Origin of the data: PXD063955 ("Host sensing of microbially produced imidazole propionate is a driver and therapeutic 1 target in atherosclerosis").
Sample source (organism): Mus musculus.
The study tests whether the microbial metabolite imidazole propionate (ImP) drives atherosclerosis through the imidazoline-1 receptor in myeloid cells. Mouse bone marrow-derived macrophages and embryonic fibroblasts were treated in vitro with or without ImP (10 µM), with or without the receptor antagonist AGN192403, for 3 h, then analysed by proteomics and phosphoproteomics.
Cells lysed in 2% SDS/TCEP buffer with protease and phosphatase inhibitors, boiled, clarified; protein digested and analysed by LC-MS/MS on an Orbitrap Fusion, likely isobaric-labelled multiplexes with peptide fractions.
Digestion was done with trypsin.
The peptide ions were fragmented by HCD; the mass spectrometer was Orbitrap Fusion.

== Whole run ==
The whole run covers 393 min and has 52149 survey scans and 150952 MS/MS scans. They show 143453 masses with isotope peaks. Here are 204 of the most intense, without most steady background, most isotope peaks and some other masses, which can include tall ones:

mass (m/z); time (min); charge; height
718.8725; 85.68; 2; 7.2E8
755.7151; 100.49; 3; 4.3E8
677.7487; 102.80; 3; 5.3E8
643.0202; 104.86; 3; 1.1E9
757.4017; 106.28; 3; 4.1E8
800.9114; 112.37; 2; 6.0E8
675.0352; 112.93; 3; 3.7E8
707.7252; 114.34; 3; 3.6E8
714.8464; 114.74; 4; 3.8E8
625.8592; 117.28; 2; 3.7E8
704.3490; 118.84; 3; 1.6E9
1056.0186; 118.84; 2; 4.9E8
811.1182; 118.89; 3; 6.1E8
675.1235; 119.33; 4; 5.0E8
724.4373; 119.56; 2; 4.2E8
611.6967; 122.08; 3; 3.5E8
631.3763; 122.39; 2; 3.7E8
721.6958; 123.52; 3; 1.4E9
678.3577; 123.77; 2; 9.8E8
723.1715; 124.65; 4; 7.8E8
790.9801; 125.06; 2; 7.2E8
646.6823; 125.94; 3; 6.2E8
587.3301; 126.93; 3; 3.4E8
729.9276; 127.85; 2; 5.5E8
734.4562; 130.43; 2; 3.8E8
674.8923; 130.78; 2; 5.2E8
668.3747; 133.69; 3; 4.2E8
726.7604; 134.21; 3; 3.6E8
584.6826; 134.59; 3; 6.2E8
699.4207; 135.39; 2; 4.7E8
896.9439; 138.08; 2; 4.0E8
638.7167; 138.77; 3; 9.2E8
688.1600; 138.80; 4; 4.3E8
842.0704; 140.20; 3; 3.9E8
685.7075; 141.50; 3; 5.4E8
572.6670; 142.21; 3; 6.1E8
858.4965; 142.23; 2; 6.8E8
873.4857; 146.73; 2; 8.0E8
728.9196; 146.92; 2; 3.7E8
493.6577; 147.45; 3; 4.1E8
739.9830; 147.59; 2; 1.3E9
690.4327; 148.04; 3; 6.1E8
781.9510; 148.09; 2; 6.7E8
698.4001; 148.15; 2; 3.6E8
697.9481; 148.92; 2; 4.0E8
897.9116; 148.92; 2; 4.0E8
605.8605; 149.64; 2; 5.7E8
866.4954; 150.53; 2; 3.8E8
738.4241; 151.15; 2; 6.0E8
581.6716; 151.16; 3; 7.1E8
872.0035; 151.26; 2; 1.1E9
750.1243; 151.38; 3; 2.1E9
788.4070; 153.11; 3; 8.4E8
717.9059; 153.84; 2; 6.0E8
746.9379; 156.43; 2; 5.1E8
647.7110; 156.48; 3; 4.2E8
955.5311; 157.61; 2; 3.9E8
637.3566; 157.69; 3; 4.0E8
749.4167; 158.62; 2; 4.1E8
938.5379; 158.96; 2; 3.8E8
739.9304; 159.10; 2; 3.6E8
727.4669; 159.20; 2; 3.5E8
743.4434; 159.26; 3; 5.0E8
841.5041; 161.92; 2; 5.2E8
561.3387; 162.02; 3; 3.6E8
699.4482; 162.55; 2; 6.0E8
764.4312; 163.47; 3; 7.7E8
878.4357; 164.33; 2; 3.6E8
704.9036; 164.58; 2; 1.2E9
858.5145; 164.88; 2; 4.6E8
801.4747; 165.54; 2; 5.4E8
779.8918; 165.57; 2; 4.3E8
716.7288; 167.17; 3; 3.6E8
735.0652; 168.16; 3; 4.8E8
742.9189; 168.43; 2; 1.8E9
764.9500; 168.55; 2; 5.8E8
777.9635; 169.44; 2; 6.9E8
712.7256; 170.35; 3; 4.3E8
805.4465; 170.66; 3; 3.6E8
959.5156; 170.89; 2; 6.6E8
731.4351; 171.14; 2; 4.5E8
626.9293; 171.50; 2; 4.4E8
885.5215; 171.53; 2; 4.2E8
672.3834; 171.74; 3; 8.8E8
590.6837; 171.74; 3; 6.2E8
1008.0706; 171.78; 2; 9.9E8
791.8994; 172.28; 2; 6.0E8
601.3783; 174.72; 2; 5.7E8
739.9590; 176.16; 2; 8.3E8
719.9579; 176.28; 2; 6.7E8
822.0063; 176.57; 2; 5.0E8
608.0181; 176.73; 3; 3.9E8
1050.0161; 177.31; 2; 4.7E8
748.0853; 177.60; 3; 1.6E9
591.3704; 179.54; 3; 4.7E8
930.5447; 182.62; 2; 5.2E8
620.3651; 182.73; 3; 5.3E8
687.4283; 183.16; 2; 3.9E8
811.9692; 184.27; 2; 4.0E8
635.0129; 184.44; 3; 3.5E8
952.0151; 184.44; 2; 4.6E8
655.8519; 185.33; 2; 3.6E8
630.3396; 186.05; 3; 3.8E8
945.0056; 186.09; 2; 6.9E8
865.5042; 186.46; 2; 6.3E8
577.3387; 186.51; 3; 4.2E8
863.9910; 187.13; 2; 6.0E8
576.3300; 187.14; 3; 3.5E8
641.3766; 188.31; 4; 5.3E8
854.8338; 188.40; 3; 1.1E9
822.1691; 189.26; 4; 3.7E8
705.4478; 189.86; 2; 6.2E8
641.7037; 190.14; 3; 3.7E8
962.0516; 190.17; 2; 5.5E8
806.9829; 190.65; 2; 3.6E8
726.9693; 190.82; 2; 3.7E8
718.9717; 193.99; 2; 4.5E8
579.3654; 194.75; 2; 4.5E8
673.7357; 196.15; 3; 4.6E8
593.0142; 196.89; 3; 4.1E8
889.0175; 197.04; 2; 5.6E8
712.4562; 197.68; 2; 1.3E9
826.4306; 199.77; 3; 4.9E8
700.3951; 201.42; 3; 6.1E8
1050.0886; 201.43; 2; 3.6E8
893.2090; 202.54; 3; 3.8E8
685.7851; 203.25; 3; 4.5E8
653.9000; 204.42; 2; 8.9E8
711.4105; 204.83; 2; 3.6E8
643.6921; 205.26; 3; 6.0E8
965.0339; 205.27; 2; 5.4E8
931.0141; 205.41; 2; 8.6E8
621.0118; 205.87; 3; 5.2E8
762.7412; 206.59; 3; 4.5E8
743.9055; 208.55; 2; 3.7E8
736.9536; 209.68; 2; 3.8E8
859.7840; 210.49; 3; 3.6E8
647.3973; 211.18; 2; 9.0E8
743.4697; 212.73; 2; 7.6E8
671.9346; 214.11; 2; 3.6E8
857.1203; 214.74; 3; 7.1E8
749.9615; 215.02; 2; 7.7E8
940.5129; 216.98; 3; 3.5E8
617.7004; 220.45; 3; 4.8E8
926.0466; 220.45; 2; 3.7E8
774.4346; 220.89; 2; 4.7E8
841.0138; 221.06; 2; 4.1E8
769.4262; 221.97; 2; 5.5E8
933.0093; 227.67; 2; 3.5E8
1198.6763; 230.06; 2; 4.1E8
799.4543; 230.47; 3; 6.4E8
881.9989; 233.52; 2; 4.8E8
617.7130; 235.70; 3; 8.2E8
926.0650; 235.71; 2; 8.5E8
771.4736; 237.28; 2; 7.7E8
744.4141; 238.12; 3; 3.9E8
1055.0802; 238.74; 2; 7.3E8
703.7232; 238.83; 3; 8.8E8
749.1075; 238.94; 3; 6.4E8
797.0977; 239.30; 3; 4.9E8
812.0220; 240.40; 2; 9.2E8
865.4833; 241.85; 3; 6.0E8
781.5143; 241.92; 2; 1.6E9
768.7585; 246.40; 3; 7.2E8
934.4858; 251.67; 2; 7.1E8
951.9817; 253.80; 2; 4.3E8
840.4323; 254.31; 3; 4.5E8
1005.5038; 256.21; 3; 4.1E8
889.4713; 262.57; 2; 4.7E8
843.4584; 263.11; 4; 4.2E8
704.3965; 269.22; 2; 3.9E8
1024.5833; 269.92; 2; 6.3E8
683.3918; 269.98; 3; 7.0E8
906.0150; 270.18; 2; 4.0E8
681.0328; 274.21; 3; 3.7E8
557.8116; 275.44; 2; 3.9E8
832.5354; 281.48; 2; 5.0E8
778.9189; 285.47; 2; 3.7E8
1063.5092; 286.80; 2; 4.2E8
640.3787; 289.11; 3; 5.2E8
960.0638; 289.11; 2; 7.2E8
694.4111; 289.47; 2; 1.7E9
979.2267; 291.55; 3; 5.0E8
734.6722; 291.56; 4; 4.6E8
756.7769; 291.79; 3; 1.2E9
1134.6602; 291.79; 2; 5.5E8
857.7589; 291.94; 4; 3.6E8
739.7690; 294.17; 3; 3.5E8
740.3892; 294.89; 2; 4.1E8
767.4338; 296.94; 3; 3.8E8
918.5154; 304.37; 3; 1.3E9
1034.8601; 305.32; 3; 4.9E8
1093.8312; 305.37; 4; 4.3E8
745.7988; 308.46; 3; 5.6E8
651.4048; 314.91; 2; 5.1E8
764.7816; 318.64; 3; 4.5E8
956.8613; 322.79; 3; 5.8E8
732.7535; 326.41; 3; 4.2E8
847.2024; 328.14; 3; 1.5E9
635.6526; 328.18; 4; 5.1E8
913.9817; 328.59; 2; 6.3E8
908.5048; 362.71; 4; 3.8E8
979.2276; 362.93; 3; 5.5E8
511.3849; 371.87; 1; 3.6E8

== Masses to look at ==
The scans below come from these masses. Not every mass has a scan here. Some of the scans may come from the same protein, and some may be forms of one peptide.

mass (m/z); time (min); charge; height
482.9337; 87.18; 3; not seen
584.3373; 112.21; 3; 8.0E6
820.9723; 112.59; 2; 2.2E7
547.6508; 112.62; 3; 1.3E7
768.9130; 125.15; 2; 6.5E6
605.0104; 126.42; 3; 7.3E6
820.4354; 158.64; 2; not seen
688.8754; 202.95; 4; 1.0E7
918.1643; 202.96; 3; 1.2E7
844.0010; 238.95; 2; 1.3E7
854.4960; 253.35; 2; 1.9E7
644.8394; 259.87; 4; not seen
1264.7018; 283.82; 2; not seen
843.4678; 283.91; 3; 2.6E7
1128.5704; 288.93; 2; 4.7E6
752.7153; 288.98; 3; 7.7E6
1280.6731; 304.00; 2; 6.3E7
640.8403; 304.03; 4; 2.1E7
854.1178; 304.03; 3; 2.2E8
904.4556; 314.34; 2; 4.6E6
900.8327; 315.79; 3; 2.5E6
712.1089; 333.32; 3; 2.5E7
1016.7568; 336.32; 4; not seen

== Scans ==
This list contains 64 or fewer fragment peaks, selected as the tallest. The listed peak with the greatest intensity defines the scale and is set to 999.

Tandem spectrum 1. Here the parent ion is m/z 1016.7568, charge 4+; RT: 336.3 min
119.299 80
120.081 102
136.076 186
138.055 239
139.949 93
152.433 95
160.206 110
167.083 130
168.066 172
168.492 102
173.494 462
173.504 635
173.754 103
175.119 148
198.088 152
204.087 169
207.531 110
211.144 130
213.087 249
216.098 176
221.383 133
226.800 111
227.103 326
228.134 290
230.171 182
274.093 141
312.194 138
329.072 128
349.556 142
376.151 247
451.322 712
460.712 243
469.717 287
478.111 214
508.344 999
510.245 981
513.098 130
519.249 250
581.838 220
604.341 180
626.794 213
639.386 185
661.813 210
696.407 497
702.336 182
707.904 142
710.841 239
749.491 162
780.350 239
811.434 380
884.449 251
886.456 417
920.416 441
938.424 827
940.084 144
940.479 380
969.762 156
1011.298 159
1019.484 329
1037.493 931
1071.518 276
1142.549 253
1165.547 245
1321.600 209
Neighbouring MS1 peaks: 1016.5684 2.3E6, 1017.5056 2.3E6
Call: [+304.2071]-MNDDGTVQSSVAVGTPDYISPEILQAMEDGMGK[+304.2071]
Estimated confidence: 90%
Protein: Serine/threonine-protein kinase MRCK beta (Cdc42bpb, Q7TT50)
Annotation:
119.299 80 unassigned
120.081 102 unassigned
136.076 186 immonium Y
138.055 239 unassigned
139.949 93 unassigned
152.433 95 unassigned
160.206 110 unassigned
167.083 130 unassigned
168.066 172 unassigned
168.492 102 unassigned
173.494 462 unassigned
173.504 635 unassigned
173.754 103 unassigned
175.119 148 unassigned
198.088 152 internal-QS-H2O
204.087 169 unassigned
207.531 110 unassigned
211.144 130 unassigned
213.087 249 internal-PD
216.098 176 internal-QS
221.383 133 unassigned
226.800 111 unassigned
227.103 326 internal-PE
228.134 290 internal-VQ
230.171 182 unassigned
274.093 141 unassigned
312.194 138 unassigned
329.072 128 unassigned
349.556 142 unassigned
376.151 247 internal-PDY
451.322 712 y1
460.712 243 unassigned
469.717 287 unassigned
478.111 214 unassigned
508.344 999 y2
510.245 981 unassigned
513.098 130 unassigned
519.249 250 unassigned
581.838 220 unassigned
604.341 180 unassigned
626.794 213 unassigned
639.386 185 y3
661.813 210 unassigned
696.407 497 y4
702.336 182 unassigned
707.904 142 unassigned
710.841 239 unassigned
749.491 162 unassigned
780.350 239 b4
811.434 380 y5
884.449 251 unassigned
886.456 417 unassigned
920.416 441 b6-H2O
938.424 827 b6
940.084 144 unassigned
940.479 380 y6
969.762 156 unassigned
1011.298 159 unassigned
1019.484 329 b7-H2O
1037.493 931 b7
1071.518 276 y7
1142.549 253 y8
1165.547 245 b8
1321.600 209 b10-H2O

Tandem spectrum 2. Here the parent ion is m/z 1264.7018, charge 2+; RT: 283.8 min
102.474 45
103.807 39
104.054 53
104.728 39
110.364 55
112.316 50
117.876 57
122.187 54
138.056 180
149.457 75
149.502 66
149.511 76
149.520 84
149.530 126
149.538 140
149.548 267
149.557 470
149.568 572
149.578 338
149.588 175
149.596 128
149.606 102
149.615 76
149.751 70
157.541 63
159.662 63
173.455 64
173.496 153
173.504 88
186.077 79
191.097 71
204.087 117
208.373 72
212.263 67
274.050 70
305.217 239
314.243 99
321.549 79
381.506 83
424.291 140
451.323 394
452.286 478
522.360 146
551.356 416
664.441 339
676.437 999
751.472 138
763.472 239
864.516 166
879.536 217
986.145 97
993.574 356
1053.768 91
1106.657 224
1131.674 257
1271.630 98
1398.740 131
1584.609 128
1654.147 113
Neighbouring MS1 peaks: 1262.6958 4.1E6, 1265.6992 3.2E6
Call: [+304.2071]-FVLSGANIMC[+57.0215]PGLTSPGAK[+304.2071]
Estimated confidence: 99%
Protein: Malignant T-cell-amplified sequence 1 (Mcts1, Q9DB27) (or a close relative)
Annotation:
102.474 45 unassigned
103.807 39 unassigned
104.054 53 immonium M
104.728 39 unassigned
110.364 55 unassigned
112.316 50 unassigned
117.876 57 unassigned
122.187 54 unassigned
138.056 180 unassigned
149.457 75 unassigned
149.502 66 unassigned
149.511 76 unassigned
149.520 84 unassigned
149.530 126 unassigned
149.538 140 unassigned
149.548 267 unassigned
149.557 470 unassigned
149.568 572 unassigned
149.578 338 unassigned
149.588 175 unassigned
149.596 128 unassigned
149.606 102 unassigned
149.615 76 unassigned
149.751 70 unassigned
157.541 63 unassigned
159.662 63 unassigned
173.455 64 unassigned
173.496 153 unassigned
173.504 88 unassigned
186.077 79 unassigned
191.097 71 unassigned
204.087 117 unassigned
208.373 72 unassigned
212.263 67 unassigned
274.050 70 unassigned
305.217 239 whole tag
314.243 99 unassigned
321.549 79 unassigned
381.506 83 unassigned
424.291 140 a1
451.323 394 y1
452.286 478 b1
522.360 146 y2
551.356 416 b2
664.441 339 b3
676.437 999 y4
751.472 138 b4
763.472 239 y5
864.516 166 y6
879.536 217 b6
986.145 97 unassigned
993.574 356 b7
1053.768 91 unassigned
1106.657 224 b8
1131.674 257 y9
1271.630 98 unassigned
1398.740 131 unassigned
1584.609 128 unassigned
1654.147 113 unassigned

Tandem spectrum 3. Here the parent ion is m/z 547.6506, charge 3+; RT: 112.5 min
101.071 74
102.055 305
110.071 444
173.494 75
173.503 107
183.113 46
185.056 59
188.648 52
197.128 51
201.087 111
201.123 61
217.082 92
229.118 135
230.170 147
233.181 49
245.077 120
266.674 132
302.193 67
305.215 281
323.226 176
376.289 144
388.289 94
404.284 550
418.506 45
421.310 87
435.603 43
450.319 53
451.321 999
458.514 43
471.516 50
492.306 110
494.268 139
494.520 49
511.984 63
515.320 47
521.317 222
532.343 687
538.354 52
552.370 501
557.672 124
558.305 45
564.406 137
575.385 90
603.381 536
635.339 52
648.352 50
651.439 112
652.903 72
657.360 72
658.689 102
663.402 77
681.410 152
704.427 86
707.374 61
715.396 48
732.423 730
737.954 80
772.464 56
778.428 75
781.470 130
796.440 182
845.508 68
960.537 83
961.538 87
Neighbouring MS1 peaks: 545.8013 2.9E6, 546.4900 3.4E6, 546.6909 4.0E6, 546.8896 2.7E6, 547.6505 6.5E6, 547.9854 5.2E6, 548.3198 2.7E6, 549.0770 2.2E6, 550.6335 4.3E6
Call: [+304.2071]-VQAELDETK[+304.2071]
Estimated confidence: 99%
Protein: Synaptobrevin homolog YKT6 (Ykt6, Q9CQW1)
Annotation:
101.071 74 immonium Q
102.055 305 immonium E
110.071 444 unassigned
173.494 75 unassigned
173.503 107 unassigned
183.113 46 unassigned
185.056 59 unassigned
188.648 52 unassigned
197.128 51 unassigned
201.087 111 internal-AE
201.123 61 internal-LD-CO
217.082 92 internal-DE-CO
229.118 135 internal-LD
230.170 147 unassigned
233.181 49 unassigned
245.077 120 internal-DE
266.674 132 unassigned
302.193 67 unassigned
305.215 281 whole tag
323.226 176 unassigned
376.289 144 a1
388.289 94 unassigned
404.284 550 b1
418.506 45 unassigned
421.310 87 unassigned
435.603 43 unassigned
450.319 53 unassigned
451.321 999 y1
458.514 43 unassigned
471.516 50 unassigned
492.306 110 unassigned
494.268 139 unassigned
494.520 49 unassigned
511.984 63 unassigned
515.320 47 b2-NH3
521.317 222 unassigned
532.343 687 b2
538.354 52 unassigned
552.370 501 y2
557.672 124 unassigned
558.305 45 unassigned
564.406 137 unassigned
575.385 90 a3
603.381 536 b3
635.339 52 unassigned
648.352 50 unassigned
651.439 112 unassigned
652.903 72 unassigned
657.360 72 unassigned
658.689 102 unassigned
663.402 77 y3-H2O
681.410 152 y3
704.427 86 a4
707.374 61 unassigned
715.396 48 b4-NH3
732.423 730 b4
737.954 80 unassigned
772.464 56 unassigned
778.428 75 y4-H2O
781.470 130 unassigned
796.440 182 y4
845.508 68 b5
960.537 83 b6
961.538 87 b6+i

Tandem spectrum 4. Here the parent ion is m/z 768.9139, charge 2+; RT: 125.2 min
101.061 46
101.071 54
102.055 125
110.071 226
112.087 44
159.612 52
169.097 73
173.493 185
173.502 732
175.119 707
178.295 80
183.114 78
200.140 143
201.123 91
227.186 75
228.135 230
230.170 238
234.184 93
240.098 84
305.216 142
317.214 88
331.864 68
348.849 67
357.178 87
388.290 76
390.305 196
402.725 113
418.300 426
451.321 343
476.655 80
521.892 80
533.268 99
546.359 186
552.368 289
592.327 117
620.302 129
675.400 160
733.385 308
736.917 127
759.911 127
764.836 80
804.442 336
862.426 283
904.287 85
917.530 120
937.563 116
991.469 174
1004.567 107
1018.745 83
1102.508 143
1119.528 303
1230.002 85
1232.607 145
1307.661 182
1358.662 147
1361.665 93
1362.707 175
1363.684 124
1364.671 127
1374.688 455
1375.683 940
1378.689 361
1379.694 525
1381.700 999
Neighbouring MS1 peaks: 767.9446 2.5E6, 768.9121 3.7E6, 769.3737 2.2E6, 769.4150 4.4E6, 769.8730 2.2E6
Call: [+304.2071]-LQEELSAATDR
Estimated confidence: 99%
Protein: RUN and FYVE domain-containing protein 1 (Rufy1, Q8BIJ7)
Annotation:
101.061 46 unassigned
101.071 54 immonium Q
102.055 125 immonium E
110.071 226 unassigned
112.087 44 immonium R-NH3
159.612 52 unassigned
169.097 73 unassigned
173.493 185 unassigned
173.502 732 unassigned
175.119 707 y1
178.295 80 unassigned
183.114 78 unassigned
200.140 143 unassigned
201.123 91 unassigned
227.186 75 unassigned
228.135 230 unassigned
230.170 238 unassigned
234.184 93 unassigned
240.098 84 unassigned
305.216 142 whole tag
317.214 88 unassigned
331.864 68 unassigned
348.849 67 unassigned
357.178 87 unassigned
388.290 76 unassigned
390.305 196 a1
402.725 113 unassigned
418.300 426 b1
451.321 343 unassigned
476.655 80 unassigned
521.892 80 unassigned
533.268 99 y5
546.359 186 b2
552.368 289 unassigned
592.327 117 unassigned
620.302 129 y6
675.400 160 b3
733.385 308 y7
736.917 127 unassigned
759.911 127 precursor-H2O²⁺
764.836 80 unassigned
804.442 336 b4
862.426 283 y8
904.287 85 unassigned
917.530 120 b5
937.563 116 unassigned
991.469 174 y9
1004.567 107 b6
1018.745 83 unassigned
1102.508 143 y10-NH3
1119.528 303 y10
1230.002 85 unassigned
1232.607 145 unassigned
1307.661 182 unassigned
1358.662 147 unassigned
1361.665 93 unassigned
1362.707 175 b10
1363.684 124 unassigned
1364.671 127 unassigned
1374.688 455 unassigned
1375.683 940 unassigned
1378.689 361 unassigned
1379.694 525 unassigned
1381.700 999 unassigned

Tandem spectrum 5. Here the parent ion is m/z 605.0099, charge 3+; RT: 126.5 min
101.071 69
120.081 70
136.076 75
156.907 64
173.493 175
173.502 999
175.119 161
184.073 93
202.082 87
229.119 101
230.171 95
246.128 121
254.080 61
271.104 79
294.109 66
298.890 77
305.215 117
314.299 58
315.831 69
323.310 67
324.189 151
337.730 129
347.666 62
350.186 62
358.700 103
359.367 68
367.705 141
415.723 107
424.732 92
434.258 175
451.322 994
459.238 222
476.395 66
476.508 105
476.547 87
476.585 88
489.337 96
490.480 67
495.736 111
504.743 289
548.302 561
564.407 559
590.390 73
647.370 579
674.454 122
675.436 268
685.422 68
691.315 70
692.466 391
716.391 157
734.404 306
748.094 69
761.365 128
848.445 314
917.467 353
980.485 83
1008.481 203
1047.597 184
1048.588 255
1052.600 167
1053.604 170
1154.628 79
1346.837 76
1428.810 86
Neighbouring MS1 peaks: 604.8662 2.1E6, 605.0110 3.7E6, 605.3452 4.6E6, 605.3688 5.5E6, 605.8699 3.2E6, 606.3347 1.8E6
Call: [+304.2071]-ENVSNC[+57.0215]IQLK[+304.2071]
Estimated confidence: 99%
Protein: Malignant T-cell-amplified sequence 1 (Mcts1, Q9DB27)
Annotation:
101.071 69 immonium Q
120.081 70 unassigned
136.076 75 unassigned
156.907 64 unassigned
173.493 175 unassigned
173.502 999 unassigned
175.119 161 unassigned
184.073 93 internal-SN-H2O
202.082 87 internal-SN
229.119 101 unassigned
230.171 95 unassigned
246.128 121 unassigned
254.080 61 unassigned
271.104 79 unassigned
294.109 66 unassigned
298.890 77 unassigned
305.215 117 whole tag
314.299 58 unassigned
315.831 69 unassigned
323.310 67 unassigned
324.189 151 unassigned
337.730 129 unassigned
347.666 62 unassigned
350.186 62 unassigned
358.700 103 unassigned
359.367 68 unassigned
367.705 141 unassigned
415.723 107 unassigned
424.732 92 unassigned
434.258 175 b1
451.322 994 y1
459.238 222 unassigned
476.395 66 unassigned
476.508 105 unassigned
476.547 87 unassigned
476.585 88 unassigned
489.337 96 unassigned
490.480 67 unassigned
495.736 111 unassigned
504.743 289 unassigned
548.302 561 b2
564.407 559 y2
590.390 73 unassigned
647.370 579 b3
674.454 122 y3-H2O
675.436 268 y3-NH3
685.422 68 unassigned
691.315 70 unassigned
692.466 391 y3
716.391 157 b4-H2O
734.404 306 b4
748.094 69 unassigned
761.365 128 unassigned
848.445 314 b5
917.467 353 unassigned
980.485 83 a6
1008.481 203 b6
1047.597 184 unassigned
1048.588 255 unassigned
1052.600 167 unassigned
1053.604 170 unassigned
1154.628 79 unassigned
1346.837 76 unassigned
1428.810 86 unassigned

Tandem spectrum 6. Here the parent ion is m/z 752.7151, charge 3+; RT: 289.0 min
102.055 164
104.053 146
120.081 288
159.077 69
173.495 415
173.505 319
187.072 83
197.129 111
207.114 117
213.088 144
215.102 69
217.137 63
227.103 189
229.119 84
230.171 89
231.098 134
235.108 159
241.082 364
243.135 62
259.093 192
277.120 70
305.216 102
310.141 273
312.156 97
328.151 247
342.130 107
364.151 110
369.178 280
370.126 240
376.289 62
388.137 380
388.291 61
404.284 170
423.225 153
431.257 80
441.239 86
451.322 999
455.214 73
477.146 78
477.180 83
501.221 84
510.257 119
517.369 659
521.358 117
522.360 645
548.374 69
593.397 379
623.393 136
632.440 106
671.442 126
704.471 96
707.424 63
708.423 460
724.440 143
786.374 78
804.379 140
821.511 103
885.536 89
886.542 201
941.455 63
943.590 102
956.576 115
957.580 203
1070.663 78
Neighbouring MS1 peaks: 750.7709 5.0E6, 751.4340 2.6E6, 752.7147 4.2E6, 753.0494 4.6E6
Call: EEEIPETISFEMLDAAK[+304.2071]
Estimated confidence: 99%
Protein: Protein FAM162A (Fam162a, Q9D6U8)
Annotation:
102.055 164 a1
104.053 146 immonium M
120.081 288 immonium F
159.077 69 internal-DA-CO
173.495 415 unassigned
173.505 319 unassigned
187.072 83 internal-DA
197.129 111 unassigned
207.114 117 internal-SF-CO
213.088 144 unassigned
215.102 69 unassigned
217.137 63 unassigned
227.103 189 internal-PE
229.119 84 internal-LD
230.171 89 unassigned
231.098 134 a2
235.108 159 internal-SF
241.082 364 b2-H2O
243.135 62 internal-EI
259.093 192 b2
277.120 70 internal-FE
305.216 102 whole tag
310.141 273 internal-PET-H2O
312.156 97 unassigned
328.151 247 internal-PET
342.130 107 unassigned
364.151 110 internal-SFE
369.178 280 unassigned
370.126 240 b3-H2O
376.289 62 unassigned
388.137 380 b3
388.291 61 unassigned
404.284 170 unassigned
423.225 153 unassigned
431.257 80 unassigned
441.239 86 internal-IPET
451.322 999 y1
455.214 73 unassigned
477.146 78 unassigned
477.180 83 unassigned
501.221 84 b4
510.257 119 unassigned
517.369 659 unassigned
521.358 117 unassigned
522.360 645 y2
548.374 69 unassigned
593.397 379 y3
623.393 136 unassigned
632.440 106 unassigned
671.442 126 unassigned
704.471 96 unassigned
707.424 63 unassigned
708.423 460 y4
724.440 143 unassigned
786.374 78 unassigned
804.379 140 unassigned
821.511 103 y5
885.536 89 unassigned
886.542 201 unassigned
941.455 63 b8
943.590 102 unassigned
956.576 115 unassigned
957.580 203 unassigned
1070.663 78 unassigned

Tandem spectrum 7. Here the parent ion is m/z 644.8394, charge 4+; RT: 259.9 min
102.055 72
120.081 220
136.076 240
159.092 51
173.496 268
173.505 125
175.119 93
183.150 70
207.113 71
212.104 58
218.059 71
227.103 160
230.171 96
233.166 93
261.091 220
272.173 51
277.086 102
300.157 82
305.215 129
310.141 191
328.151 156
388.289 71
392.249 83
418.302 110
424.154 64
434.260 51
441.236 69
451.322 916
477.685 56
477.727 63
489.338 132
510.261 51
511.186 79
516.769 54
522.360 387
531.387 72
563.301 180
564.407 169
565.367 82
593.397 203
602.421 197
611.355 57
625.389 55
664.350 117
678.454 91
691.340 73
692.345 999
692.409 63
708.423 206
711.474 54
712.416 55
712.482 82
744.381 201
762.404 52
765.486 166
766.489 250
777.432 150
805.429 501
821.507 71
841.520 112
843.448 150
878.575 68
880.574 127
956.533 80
Relative to scan 6, the neutral mass is about 320.21 Da heavier. Recurring here: scan 6's y1, y2, y3, y4 and y5.
Call: [+304.2071]-EEEIPETISFEM[+15.9949]LDAAK[+304.2071]
Estimated confidence: 99%
Protein: Protein FAM162A (Fam162a, Q9D6U8)
Annotation:
102.055 72 immonium E
120.081 220 immonium F
136.076 240 unassigned
159.092 51 unassigned
173.496 268 unassigned
173.505 125 unassigned
175.119 93 unassigned
183.150 70 unassigned
207.113 71 unassigned
212.104 58 unassigned
218.059 71 unassigned
227.103 160 internal-PE
230.171 96 unassigned
233.166 93 unassigned
261.091 220 unassigned
272.173 51 unassigned
277.086 102 internal-EM[+15.9949]
300.157 82 internal-LDA
305.215 129 whole tag
310.141 191 internal-PET-H2O
328.151 156 internal-PET
388.289 71 unassigned
392.249 83 unassigned
418.302 110 unassigned
424.154 64 internal-FEM[+15.9949]
434.260 51 b1
441.236 69 internal-IPET
451.322 916 y1
477.685 56 unassigned
477.727 63 unassigned
489.338 132 unassigned
510.261 51 unassigned
511.186 79 internal-SFEM[+15.9949]
516.769 54 unassigned
522.360 387 y2
531.387 72 unassigned
563.301 180 b2
564.407 169 unassigned
565.367 82 unassigned
593.397 203 y3
602.421 197 unassigned
611.355 57 unassigned
625.389 55 unassigned
664.350 117 a3
678.454 91 unassigned
691.340 73 unassigned
692.345 999 b3
692.409 63 unassigned
708.423 206 y4
711.474 54 unassigned
712.416 55 unassigned
712.482 82 unassigned
744.381 201 unassigned
762.404 52 unassigned
765.486 166 unassigned
766.489 250 unassigned
777.432 150 a4
805.429 501 b4
821.507 71 y5
841.520 112 unassigned
843.448 150 unassigned
878.575 68 unassigned
880.574 127 unassigned
956.533 80 unassigned

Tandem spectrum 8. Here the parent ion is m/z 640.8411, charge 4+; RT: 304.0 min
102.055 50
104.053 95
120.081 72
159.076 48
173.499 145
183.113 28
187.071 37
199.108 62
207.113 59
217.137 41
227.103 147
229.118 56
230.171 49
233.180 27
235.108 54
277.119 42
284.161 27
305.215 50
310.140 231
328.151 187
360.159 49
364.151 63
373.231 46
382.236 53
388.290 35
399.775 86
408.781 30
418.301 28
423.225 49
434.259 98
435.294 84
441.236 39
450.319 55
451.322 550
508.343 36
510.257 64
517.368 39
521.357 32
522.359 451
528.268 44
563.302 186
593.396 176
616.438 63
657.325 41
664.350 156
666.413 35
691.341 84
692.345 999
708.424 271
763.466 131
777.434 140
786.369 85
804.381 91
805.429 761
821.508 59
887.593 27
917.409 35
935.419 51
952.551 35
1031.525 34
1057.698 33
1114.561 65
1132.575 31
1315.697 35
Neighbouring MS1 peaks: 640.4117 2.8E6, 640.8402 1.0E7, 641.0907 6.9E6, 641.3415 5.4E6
Relative to scan 6, the neutral mass is about 304.21 Da heavier. The peaks in common include scan 6's y1, y2, y3, y4 and y5. Moved by the same mass: that scan's b2 to 563.302, b3 to 692.345, b4 to 805.429.
Call: [+304.2071]-EEEIPETISFEMLDAAK[+304.2071]
Estimated confidence: 99%
Protein: Protein FAM162A (Fam162a, Q9D6U8)
Annotation:
102.055 50 immonium E
104.053 95 immonium M
120.081 72 immonium F
159.076 48 internal-DA-CO
173.499 145 unassigned
183.113 28 unassigned
187.071 37 internal-DA
199.108 62 internal-PE-CO
207.113 59 internal-SF-CO
217.137 41 unassigned
227.103 147 internal-PE
229.118 56 internal-LD
230.171 49 unassigned
233.180 27 unassigned
235.108 54 internal-SF
277.119 42 internal-FE
284.161 27 unassigned
305.215 50 whole tag
310.140 231 internal-PET-H2O
328.151 187 internal-PET
360.159 49 internal-MLD
364.151 63 internal-SFE
373.231 46 unassigned
382.236 53 unassigned
388.290 35 unassigned
399.775 86 unassigned
408.781 30 unassigned
418.301 28 unassigned
423.225 49 unassigned
434.259 98 b1
435.294 84 unassigned
441.236 39 internal-IPET
450.319 55 unassigned
451.322 550 y1
508.343 36 unassigned
510.257 64 unassigned
517.368 39 unassigned
521.357 32 unassigned
522.359 451 y2
528.268 44 internal-PETIS
563.302 186 b2
593.396 176 y3
616.438 63 unassigned
657.325 41 unassigned
664.350 156 a3
666.413 35 unassigned
691.341 84 unassigned
692.345 999 b3
708.424 271 y4
763.466 131 unassigned
777.434 140 a4
786.369 85 unassigned
804.381 91 unassigned
805.429 761 b4
821.508 59 y5
887.593 27 unassigned
917.409 35 unassigned
935.419 51 unassigned
952.551 35 y6
1031.525 34 b6
1057.698 33 unassigned
1114.561 65 b7-H2O
1132.575 31 b7
1315.697 35 y9

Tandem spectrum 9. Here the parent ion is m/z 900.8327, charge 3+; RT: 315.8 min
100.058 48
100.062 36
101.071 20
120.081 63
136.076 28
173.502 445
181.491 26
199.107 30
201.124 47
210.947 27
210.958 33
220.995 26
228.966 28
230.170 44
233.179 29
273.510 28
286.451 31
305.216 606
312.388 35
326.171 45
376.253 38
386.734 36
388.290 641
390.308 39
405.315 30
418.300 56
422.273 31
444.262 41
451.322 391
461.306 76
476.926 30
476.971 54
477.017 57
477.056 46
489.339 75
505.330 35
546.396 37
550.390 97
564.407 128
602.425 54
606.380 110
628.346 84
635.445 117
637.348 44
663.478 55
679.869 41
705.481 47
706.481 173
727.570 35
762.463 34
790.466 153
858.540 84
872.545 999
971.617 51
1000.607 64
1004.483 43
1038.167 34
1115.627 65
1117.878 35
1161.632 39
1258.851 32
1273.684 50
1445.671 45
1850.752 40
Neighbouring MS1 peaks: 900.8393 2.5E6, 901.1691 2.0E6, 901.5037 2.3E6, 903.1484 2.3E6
Call: [+304.2071]-LSTPSPLDGTFC[+57.0215]VDSIAALK[+304.2071]
Estimated confidence: 99%
Protein: Three-prime repair exonuclease 1 (Trex1, Q91XB0)
Annotation:
100.058 48 unassigned
100.062 36 unassigned
101.071 20 unassigned
120.081 63 immonium F
136.076 28 unassigned
173.502 445 unassigned
181.491 26 unassigned
199.107 30 unassigned
201.124 47 unassigned
210.947 27 unassigned
210.958 33 unassigned
220.995 26 unassigned
228.966 28 unassigned
230.170 44 unassigned
233.179 29 unassigned
273.510 28 unassigned
286.451 31 unassigned
305.216 606 whole tag
312.388 35 unassigned
326.171 45 internal-PLD
376.253 38 unassigned
386.734 36 unassigned
388.290 641 unassigned
390.308 39 a1
405.315 30 unassigned
418.300 56 b1
422.273 31 unassigned
444.262 41 unassigned
451.322 391 y1
461.306 76 unassigned
476.926 30 unassigned
476.971 54 unassigned
477.017 57 unassigned
477.056 46 unassigned
489.339 75 unassigned
505.330 35 b2
546.396 37 y2-H2O
550.390 97 unassigned
564.407 128 y2
602.425 54 unassigned
606.380 110 b3
628.346 84 unassigned
635.445 117 y3
637.348 44 unassigned
663.478 55 unassigned
679.869 41 unassigned
705.481 47 unassigned
706.481 173 y4
727.570 35 unassigned
762.463 34 unassigned
790.466 153 b5
858.540 84 unassigned
872.545 999 unassigned
971.617 51 unassigned
1000.607 64 b7
1004.483 43 unassigned
1038.167 34 unassigned
1115.627 65 b8
1117.878 35 unassigned
1161.632 39 unassigned
1258.851 32 unassigned
1273.684 50 b10
1445.671 45 unassigned
1850.752 40 unassigned

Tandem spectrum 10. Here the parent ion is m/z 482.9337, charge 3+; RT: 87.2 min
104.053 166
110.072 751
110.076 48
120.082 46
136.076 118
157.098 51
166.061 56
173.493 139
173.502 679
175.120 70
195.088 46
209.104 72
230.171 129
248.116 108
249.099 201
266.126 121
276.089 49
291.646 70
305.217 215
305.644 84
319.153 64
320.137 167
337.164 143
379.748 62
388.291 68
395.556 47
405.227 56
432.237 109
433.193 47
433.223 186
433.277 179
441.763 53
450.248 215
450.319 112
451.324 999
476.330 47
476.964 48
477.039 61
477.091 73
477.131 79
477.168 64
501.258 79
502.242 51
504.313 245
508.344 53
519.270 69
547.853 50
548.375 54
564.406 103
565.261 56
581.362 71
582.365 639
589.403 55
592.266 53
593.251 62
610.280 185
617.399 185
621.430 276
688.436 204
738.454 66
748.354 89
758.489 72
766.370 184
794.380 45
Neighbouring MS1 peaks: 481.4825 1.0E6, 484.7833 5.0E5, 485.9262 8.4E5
Call: QHALC[+57.0215]VGVMK[+304.2071]
Estimated confidence: 99%
Protein: Malignant T-cell-amplified sequence 1 (Mcts1, Q9DB27)
Annotation:
104.053 166 immonium M
110.072 751 immonium H
110.076 48 unassigned
120.082 46 unassigned
136.076 118 unassigned
157.098 51 internal-VG
166.061 56 unassigned
173.493 139 unassigned
173.502 679 unassigned
175.120 70 unassigned
195.088 46 unassigned
209.104 72 internal-HA
230.171 129 unassigned
248.116 108 b2-H2O
249.099 201 b2-NH3
266.126 121 b2
276.089 49 unassigned
291.646 70 unassigned
305.217 215 whole tag
305.644 84 b5²⁺
319.153 64 b3-H2O
320.137 167 b3-NH3
337.164 143 b3
379.748 62 unassigned
388.291 68 unassigned
395.556 47 unassigned
405.227 56 unassigned
432.237 109 b4-H2O
433.193 47 unassigned
433.223 186 b8²⁺
433.277 179 unassigned
441.763 53 unassigned
450.248 215 b4
450.319 112 unassigned
451.324 999 y1
476.330 47 unassigned
476.964 48 unassigned
477.039 61 unassigned
477.091 73 unassigned
477.131 79 unassigned
477.168 64 unassigned
501.258 79 unassigned
502.242 51 unassigned
504.313 245 unassigned
508.344 53 unassigned
519.270 69 unassigned
547.853 50 unassigned
548.375 54 unassigned
564.406 103 unassigned
565.261 56 unassigned
581.362 71 unassigned
582.365 639 y2
589.403 55 unassigned
592.266 53 b5-H2O
593.251 62 b5-NH3
610.280 185 b5
617.399 185 unassigned
621.430 276 unassigned
688.436 204 unassigned
738.454 66 y4
748.354 89 b7-H2O
758.489 72 unassigned
766.370 184 b7
794.380 45 unassigned

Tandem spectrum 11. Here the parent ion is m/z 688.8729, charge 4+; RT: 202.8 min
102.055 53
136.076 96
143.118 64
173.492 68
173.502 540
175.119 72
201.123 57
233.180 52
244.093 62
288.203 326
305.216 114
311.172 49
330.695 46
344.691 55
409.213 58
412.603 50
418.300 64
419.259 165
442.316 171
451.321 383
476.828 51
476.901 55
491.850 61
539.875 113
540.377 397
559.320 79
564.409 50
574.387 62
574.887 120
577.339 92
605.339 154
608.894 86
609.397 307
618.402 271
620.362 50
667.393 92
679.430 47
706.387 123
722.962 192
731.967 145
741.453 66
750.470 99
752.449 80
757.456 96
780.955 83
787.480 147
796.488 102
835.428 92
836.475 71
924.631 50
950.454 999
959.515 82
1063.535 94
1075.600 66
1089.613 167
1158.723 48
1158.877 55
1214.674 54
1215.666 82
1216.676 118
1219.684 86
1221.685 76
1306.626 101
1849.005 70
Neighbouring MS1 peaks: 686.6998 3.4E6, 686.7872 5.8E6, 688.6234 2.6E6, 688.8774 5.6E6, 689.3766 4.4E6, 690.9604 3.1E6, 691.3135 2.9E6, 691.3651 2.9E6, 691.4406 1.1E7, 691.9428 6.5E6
Call: [+304.2071]-NWTEDIEGGISS[+79.9663]PVK[+304.2071]K[+304.2071]
Estimated confidence: 98%
Protein: Nuclear factor 1 C-type (Nfic, P70255)
Annotation:
102.055 53 immonium E
136.076 96 unassigned
143.118 64 unassigned
173.492 68 unassigned
173.502 540 unassigned
175.119 72 unassigned
201.123 57 internal-IS
233.180 52 unassigned
244.093 62 internal-EGG
288.203 326 unassigned
305.216 114 whole tag
311.172 49 unassigned
330.695 46 unassigned
344.691 55 unassigned
409.213 58 unassigned
412.603 50 unassigned
418.300 64 unassigned
419.259 165 b1
442.316 171 y2²⁺
451.321 383 y1
476.828 51 unassigned
476.901 55 unassigned
491.850 61 y3²⁺
539.875 113 unassigned
540.377 397 y4²⁺
559.320 79 unassigned
564.409 50 unassigned
574.387 62 unassigned
574.887 120 y5-H3PO4²⁺
577.339 92 a2
605.339 154 b2
608.894 86 unassigned
609.397 307 unassigned
618.402 271 y6-H3PO4²⁺
620.362 50 unassigned
667.393 92 y6²⁺
679.430 47 unassigned
706.387 123 b3
722.962 192 unassigned
731.967 145 y9-H3PO4²⁺
741.453 66 unassigned
750.470 99 unassigned
752.449 80 y8²⁺
757.456 96 unassigned
780.955 83 y9²⁺
787.480 147 unassigned
796.488 102 y10-H3PO4²⁺
835.428 92 b4
836.475 71 y10-H2O²⁺
924.631 50 unassigned
950.454 999 b5
959.515 82 unassigned
1063.535 94 b6
1075.600 66 unassigned
1089.613 167 unassigned
1158.723 48 unassigned
1158.877 55 unassigned
1214.674 54 unassigned
1215.666 82 unassigned
1216.676 118 unassigned
1219.684 86 unassigned
1221.685 76 unassigned
1306.626 101 b9
1849.005 70 unassigned

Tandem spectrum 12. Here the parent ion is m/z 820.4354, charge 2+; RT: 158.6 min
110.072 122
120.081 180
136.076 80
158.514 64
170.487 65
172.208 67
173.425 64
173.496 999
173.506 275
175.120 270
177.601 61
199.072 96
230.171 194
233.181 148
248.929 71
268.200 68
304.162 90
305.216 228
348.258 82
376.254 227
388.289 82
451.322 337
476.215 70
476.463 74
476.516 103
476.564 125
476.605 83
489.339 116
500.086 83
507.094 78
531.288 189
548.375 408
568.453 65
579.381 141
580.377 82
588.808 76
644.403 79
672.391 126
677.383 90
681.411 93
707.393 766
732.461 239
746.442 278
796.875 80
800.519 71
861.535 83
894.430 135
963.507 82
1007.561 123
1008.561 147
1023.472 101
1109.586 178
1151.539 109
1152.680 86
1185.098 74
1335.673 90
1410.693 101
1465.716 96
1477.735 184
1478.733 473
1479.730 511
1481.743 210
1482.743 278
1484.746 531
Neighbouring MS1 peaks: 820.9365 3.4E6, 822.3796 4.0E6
Call: [+304.2071]-ALQEFSELNER
Estimated confidence: 99%
Protein: Serine/threonine-protein kinase MRCK beta (Cdc42bpb, Q7TT50)
Annotation:
110.072 122 unassigned
120.081 180 immonium F
136.076 80 unassigned
158.514 64 unassigned
170.487 65 unassigned
172.208 67 unassigned
173.425 64 unassigned
173.496 999 unassigned
173.506 275 unassigned
175.120 270 y1
177.601 61 unassigned
199.072 96 unassigned
230.171 194 unassigned
233.181 148 unassigned
248.929 71 unassigned
268.200 68 unassigned
304.162 90 y2
305.216 228 whole tag
348.258 82 a1
376.254 227 b1
388.289 82 unassigned
451.322 337 unassigned
476.215 70 unassigned
476.463 74 unassigned
476.516 103 unassigned
476.564 125 unassigned
476.605 83 unassigned
489.339 116 b2
500.086 83 unassigned
507.094 78 unassigned
531.288 189 y4
548.375 408 unassigned
568.453 65 unassigned
579.381 141 unassigned
580.377 82 unassigned
588.808 76 unassigned
644.403 79 unassigned
672.391 126 unassigned
677.383 90 unassigned
681.411 93 unassigned
707.393 766 unassigned
732.461 239 unassigned
746.442 278 b4
796.875 80 unassigned
800.519 71 unassigned
861.535 83 unassigned
894.430 135 y7
963.507 82 b6-NH3
1007.561 123 unassigned
1008.561 147 unassigned
1023.472 101 y8
1109.586 178 b7
1151.539 109 y9
1152.680 86 unassigned
1185.098 74 unassigned
1335.673 90 unassigned
1410.693 101 unassigned
1465.716 96 unassigned
1477.735 184 unassigned
1478.733 473 unassigned
1479.730 511 unassigned
1481.743 210 unassigned
1482.743 278 unassigned
1484.746 531 unassigned

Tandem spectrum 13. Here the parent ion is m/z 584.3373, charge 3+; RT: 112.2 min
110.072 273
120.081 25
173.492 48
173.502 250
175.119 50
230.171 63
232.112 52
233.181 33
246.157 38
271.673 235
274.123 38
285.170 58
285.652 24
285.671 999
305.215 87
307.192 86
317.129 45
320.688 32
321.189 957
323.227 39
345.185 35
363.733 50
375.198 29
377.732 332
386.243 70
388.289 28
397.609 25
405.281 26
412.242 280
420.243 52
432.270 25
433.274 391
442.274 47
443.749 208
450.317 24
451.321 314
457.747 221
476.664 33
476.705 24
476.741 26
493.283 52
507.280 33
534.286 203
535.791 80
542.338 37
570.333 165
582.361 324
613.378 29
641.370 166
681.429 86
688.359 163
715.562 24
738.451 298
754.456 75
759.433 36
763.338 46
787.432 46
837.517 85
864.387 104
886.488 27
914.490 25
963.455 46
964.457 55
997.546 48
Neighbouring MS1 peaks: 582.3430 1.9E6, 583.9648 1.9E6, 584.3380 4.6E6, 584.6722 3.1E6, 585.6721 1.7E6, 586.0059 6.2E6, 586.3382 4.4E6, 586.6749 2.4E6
Against scan 10, this peptide measures about 304.21 Da heavier. Shared peaks include scan 10's y1, y2 and y4. Shifted by that mass, divided by the ion's charge: scan 10's b2 to 570.333, b3 to 641.370, b4 to 754.456, b5 to 914.490, b5²⁺ to 457.747.
Call: [+304.2071]-QHALC[+57.0215]VGVMK[+304.2071]
Estimated confidence: 99%
Protein: Malignant T-cell-amplified sequence 1 (Mcts1, Q9DB27)
Annotation:
110.072 273 immonium H
120.081 25 unassigned
173.492 48 unassigned
173.502 250 unassigned
175.119 50 unassigned
230.171 63 unassigned
232.112 52 unassigned
233.181 33 unassigned
246.157 38 unassigned
271.673 235 unassigned
274.123 38 internal-LC[+57.0215]
285.170 58 unassigned
285.652 24 unassigned
285.671 999 b2²⁺
305.215 87 whole tag
307.192 86 unassigned
317.129 45 internal-C[+57.0215]VG
320.688 32 unassigned
321.189 957 b3²⁺
323.227 39 unassigned
345.185 35 unassigned
363.733 50 unassigned
375.198 29 unassigned
377.732 332 b4²⁺
386.243 70 unassigned
388.289 28 unassigned
397.609 25 unassigned
405.281 26 a1
412.242 280 unassigned
420.243 52 unassigned
432.270 25 unassigned
433.274 391 b1
442.274 47 unassigned
443.749 208 unassigned
450.317 24 unassigned
451.321 314 y1
457.747 221 b5²⁺
476.664 33 unassigned
476.705 24 unassigned
476.741 26 unassigned
493.283 52 unassigned
507.280 33 b6²⁺
534.286 203 unassigned
535.791 80 b7²⁺
542.338 37 a2
570.333 165 b2
582.361 324 y2
613.378 29 a3
641.370 166 b3
681.429 86 y3
688.359 163 unassigned
715.562 24 unassigned
738.451 298 y4
754.456 75 b4
759.433 36 unassigned
763.338 46 unassigned
787.432 46 unassigned
837.517 85 y5
864.387 104 unassigned
886.488 27 a5
914.490 25 b5
963.455 46 unassigned
964.457 55 unassigned
997.546 48 y6

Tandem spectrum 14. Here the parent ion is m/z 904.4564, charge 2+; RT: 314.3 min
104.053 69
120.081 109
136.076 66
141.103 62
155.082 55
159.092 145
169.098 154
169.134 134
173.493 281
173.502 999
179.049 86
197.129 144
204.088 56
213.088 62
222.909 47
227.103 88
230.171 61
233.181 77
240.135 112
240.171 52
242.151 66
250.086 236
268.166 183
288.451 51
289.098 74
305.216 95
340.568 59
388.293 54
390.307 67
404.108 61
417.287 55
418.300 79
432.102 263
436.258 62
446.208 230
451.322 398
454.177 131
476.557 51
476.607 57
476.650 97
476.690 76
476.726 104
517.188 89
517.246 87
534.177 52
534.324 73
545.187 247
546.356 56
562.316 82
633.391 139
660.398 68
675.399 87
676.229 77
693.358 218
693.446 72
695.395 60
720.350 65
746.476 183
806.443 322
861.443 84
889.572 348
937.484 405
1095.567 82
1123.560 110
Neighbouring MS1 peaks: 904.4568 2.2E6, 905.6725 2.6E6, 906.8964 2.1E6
Call: [+304.2071]-MQELMWPAAPVAC[+57.0215]
Estimated confidence: 90%
Protein: Serine/threonine-protein kinase MRCK beta (Cdc42bpb, Q7TT50)
Annotation:
104.053 69 immonium M
120.081 109 unassigned
136.076 66 unassigned
141.103 62 unassigned
155.082 55 unassigned
159.092 145 immonium W
169.098 154 unassigned
169.134 134 unassigned
173.493 281 unassigned
173.502 999 unassigned
179.049 86 y1
197.129 144 unassigned
204.088 56 unassigned
213.088 62 unassigned
222.909 47 unassigned
227.103 88 unassigned
230.171 61 unassigned
233.181 77 unassigned
240.135 112 internal-PAA
240.171 52 unassigned
242.151 66 unassigned
250.086 236 y2
268.166 183 internal-APV
288.451 51 unassigned
289.098 74 unassigned
305.216 95 whole tag
340.568 59 unassigned
388.293 54 unassigned
390.307 67 unassigned
404.108 61 unassigned
417.287 55 unassigned
418.300 79 unassigned
432.102 263 unassigned
436.258 62 b1
446.208 230 y4
451.322 398 unassigned
454.177 131 unassigned
476.557 51 unassigned
476.607 57 unassigned
476.650 97 unassigned
476.690 76 unassigned
476.726 104 unassigned
517.188 89 unassigned
517.246 87 y5
534.177 52 unassigned
534.324 73 unassigned
545.187 247 unassigned
546.356 56 unassigned
562.316 82 unassigned
633.391 139 unassigned
660.398 68 unassigned
675.399 87 unassigned
676.229 77 unassigned
693.358 218 b3
693.446 72 unassigned
695.395 60 unassigned
720.350 65 unassigned
746.476 183 unassigned
806.443 322 b4
861.443 84 unassigned
889.572 348 unassigned
937.484 405 b5
1095.567 82 a6
1123.560 110 b6

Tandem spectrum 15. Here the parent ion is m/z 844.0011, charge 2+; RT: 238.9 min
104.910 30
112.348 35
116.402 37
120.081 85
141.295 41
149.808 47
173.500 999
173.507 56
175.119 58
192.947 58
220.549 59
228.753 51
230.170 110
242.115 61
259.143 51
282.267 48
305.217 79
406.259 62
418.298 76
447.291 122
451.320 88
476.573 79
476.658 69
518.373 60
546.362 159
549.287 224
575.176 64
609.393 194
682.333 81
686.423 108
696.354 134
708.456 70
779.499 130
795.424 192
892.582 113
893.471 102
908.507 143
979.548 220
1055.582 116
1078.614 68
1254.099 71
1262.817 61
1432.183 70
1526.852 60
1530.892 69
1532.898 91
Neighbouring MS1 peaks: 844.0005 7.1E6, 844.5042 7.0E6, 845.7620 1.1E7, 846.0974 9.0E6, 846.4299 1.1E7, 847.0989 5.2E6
Call: [+304.2071]-EDFVLAVTGK[+304.2071]
Estimated confidence: 99%
Protein: Nuclear factor 1 C-type (Nfic, P70255)
Annotation:
104.910 30 unassigned
112.348 35 unassigned
116.402 37 unassigned
120.081 85 immonium F
141.295 41 unassigned
149.808 47 unassigned
173.500 999 unassigned
173.507 56 unassigned
175.119 58 unassigned
192.947 58 unassigned
220.549 59 unassigned
228.753 51 unassigned
230.170 110 unassigned
242.115 61 unassigned
259.143 51 unassigned
282.267 48 unassigned
305.217 79 whole tag
406.259 62 a1
418.298 76 unassigned
447.291 122 unassigned
451.320 88 y1
476.573 79 unassigned
476.658 69 unassigned
518.373 60 unassigned
546.362 159 unassigned
549.287 224 b2
575.176 64 unassigned
609.393 194 y3
682.333 81 unassigned
686.423 108 unassigned
696.354 134 b3
708.456 70 y4
779.499 130 y5
795.424 192 b4
892.582 113 y6
893.471 102 unassigned
908.507 143 b5
979.548 220 b6
1055.582 116 unassigned
1078.614 68 b7
1254.099 71 unassigned
1262.817 61 unassigned
1432.183 70 unassigned
1526.852 60 unassigned
1530.892 69 unassigned
1532.898 91 unassigned

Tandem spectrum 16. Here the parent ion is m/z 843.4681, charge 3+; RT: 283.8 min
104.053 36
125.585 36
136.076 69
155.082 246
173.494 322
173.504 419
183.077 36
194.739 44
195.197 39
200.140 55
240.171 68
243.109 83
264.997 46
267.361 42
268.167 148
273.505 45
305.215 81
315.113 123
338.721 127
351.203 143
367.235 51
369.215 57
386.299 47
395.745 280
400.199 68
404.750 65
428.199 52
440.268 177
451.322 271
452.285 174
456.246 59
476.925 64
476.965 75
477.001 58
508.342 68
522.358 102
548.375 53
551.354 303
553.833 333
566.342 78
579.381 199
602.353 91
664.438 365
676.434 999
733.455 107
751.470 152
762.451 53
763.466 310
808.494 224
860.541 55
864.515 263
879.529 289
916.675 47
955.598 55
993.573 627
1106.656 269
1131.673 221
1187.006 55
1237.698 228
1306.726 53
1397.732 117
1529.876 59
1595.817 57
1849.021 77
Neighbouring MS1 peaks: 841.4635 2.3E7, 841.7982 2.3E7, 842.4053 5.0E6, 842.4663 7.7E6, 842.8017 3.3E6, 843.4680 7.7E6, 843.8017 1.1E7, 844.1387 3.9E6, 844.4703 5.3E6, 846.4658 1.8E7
The same neutral mass as scan 2, in a different charge state and at about the same time. Shared peaks include that scan's b7, b8, y1, y2, y4, y5, y6 and y9.
Call: [+304.2071]-FVLSGANIMC[+57.0215]PGLTSPGAK[+304.2071]
Estimated confidence: 99%
Protein: Malignant T-cell-amplified sequence 1 (Mcts1, Q9DB27) (or a close relative)
Annotation:
104.053 36 immonium M
125.585 36 unassigned
136.076 69 unassigned
155.082 246 internal-PG
173.494 322 unassigned
173.504 419 unassigned
183.077 36 unassigned
194.739 44 unassigned
195.197 39 unassigned
200.140 55 unassigned
240.171 68 unassigned
243.109 83 internal-GAN
264.997 46 unassigned
267.361 42 unassigned
268.167 148 internal-PGL
273.505 45 unassigned
305.215 81 whole tag
315.113 123 internal-C[+57.0215]PG
338.721 127 y4²⁺
351.203 143 unassigned
367.235 51 unassigned
369.215 57 internal-PGLT
386.299 47 unassigned
395.745 280 unassigned
400.199 68 unassigned
404.750 65 unassigned
428.199 52 internal-C[+57.0215]PGL
440.268 177 unassigned
451.322 271 y1
452.285 174 b1
456.246 59 internal-PGLTS
476.925 64 unassigned
476.965 75 unassigned
477.001 58 unassigned
508.342 68 unassigned
522.358 102 y2
548.375 53 unassigned
551.354 303 b2
553.833 333 unassigned
566.342 78 y9²⁺
579.381 199 y3
602.353 91 unassigned
664.438 365 b3
676.434 999 y4
733.455 107 b4-H2O
751.470 152 b4
762.451 53 unassigned
763.466 310 y5
808.494 224 b5
860.541 55 unassigned
864.515 263 y6
879.529 289 b6
916.675 47 unassigned
955.598 55 unassigned
993.573 627 b7
1106.656 269 b8
1131.673 221 y9
1187.006 55 unassigned
1237.698 228 b9
1306.726 53 unassigned
1397.732 117 b10
1529.876 59 unassigned
1595.817 57 unassigned
1849.021 77 unassigned

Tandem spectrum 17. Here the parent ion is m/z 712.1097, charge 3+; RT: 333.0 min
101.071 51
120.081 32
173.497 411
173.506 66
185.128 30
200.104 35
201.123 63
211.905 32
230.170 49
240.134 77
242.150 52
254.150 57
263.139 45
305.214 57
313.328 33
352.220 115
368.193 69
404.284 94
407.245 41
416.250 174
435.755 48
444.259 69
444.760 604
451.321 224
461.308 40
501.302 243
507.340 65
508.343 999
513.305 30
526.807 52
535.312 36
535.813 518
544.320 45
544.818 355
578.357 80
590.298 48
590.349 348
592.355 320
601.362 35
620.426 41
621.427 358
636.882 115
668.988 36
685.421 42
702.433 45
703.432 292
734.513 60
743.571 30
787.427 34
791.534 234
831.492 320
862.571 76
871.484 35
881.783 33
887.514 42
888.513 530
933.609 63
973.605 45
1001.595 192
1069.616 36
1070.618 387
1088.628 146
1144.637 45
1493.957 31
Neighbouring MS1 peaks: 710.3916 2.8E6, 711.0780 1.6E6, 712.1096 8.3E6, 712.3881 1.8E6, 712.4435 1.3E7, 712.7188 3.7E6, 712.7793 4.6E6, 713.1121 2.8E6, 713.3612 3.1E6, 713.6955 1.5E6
Call: not identified

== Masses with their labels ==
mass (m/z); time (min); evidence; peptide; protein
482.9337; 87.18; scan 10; QHALC[+57.0215]VGVMK[+304.2071]; Mcts1
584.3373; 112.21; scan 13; [+304.2071]-QHALC[+57.0215]VGVMK[+304.2071]; Mcts1
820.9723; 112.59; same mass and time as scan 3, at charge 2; [+304.2071]-VQAELDETK[+304.2071]; Ykt6
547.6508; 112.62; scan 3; [+304.2071]-VQAELDETK[+304.2071]; Ykt6
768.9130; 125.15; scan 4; [+304.2071]-LQEELSAATDR; Rufy1
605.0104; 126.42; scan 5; [+304.2071]-ENVSNC[+57.0215]IQLK[+304.2071]; Mcts1
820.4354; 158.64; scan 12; [+304.2071]-ALQEFSELNER; Cdc42bpb
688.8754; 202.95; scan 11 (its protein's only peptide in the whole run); [+304.2071]-NWTEDIEGGISS[+79.9663]PVK[+304.2071]K[+304.2071]; Nfic (rests on one peptide)
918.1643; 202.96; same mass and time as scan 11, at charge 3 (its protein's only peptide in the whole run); [+304.2071]-NWTEDIEGGISS[+79.9663]PVK[+304.2071]K[+304.2071]; Nfic (rests on one peptide)
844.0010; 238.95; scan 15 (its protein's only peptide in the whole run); [+304.2071]-EDFVLAVTGK[+304.2071]; Nfic (rests on one peptide)
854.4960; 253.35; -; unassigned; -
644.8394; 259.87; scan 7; [+304.2071]-EEEIPETISFEM[+15.9949]LDAAK[+304.2071]; Fam162a
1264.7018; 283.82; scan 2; [+304.2071]-FVLSGANIMC[+57.0215]PGLTSPGAK[+304.2071]; Mcts1 (or a close relative)
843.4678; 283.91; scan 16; [+304.2071]-FVLSGANIMC[+57.0215]PGLTSPGAK[+304.2071]; Mcts1 (or a close relative)
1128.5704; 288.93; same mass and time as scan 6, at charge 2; EEEIPETISFEMLDAAK[+304.2071]; Fam162a
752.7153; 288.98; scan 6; EEEIPETISFEMLDAAK[+304.2071]; Fam162a
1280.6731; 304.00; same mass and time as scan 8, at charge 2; [+304.2071]-EEEIPETISFEMLDAAK[+304.2071]; Fam162a
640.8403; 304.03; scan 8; [+304.2071]-EEEIPETISFEMLDAAK[+304.2071]; Fam162a
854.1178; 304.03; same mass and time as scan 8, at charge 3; [+304.2071]-EEEIPETISFEMLDAAK[+304.2071]; Fam162a
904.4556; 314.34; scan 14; [+304.2071]-MQELMWPAAPVAC[+57.0215]; Cdc42bpb
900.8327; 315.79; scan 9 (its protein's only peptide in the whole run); [+304.2071]-LSTPSPLDGTFC[+57.0215]VDSIAALK[+304.2071]; Trex1 (rests on one peptide)
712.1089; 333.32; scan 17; unassigned; -
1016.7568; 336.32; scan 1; [+304.2071]-MNDDGTVQSSVAVGTPDYISPEILQAMEDGMGK[+304.2071]; Cdc42bpb

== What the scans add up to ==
- Scans 1, 12 and 14: 3 peptides of Serine/threonine-protein kinase MRCK beta (Cdc42bpb, Q7TT50). These scans cover residues 225-257, 573-583 and 1459-1471 of its 1713 residues.
- Scans 2, 5, 10, 13 and 16: 3 peptides of Malignant T-cell-amplified sequence 1 (Mcts1, Q9DB27). These scans cover residues 9-18, 104-122 and 140-149 of its 181 residues. 1 of the peptides could also come from a close relative.
- Scans 11 and 15: 2 peptides of Nuclear factor 1 C-type (Nfic, P70255). These scans cover residues 90-99 and 312-327 of its 439 residues.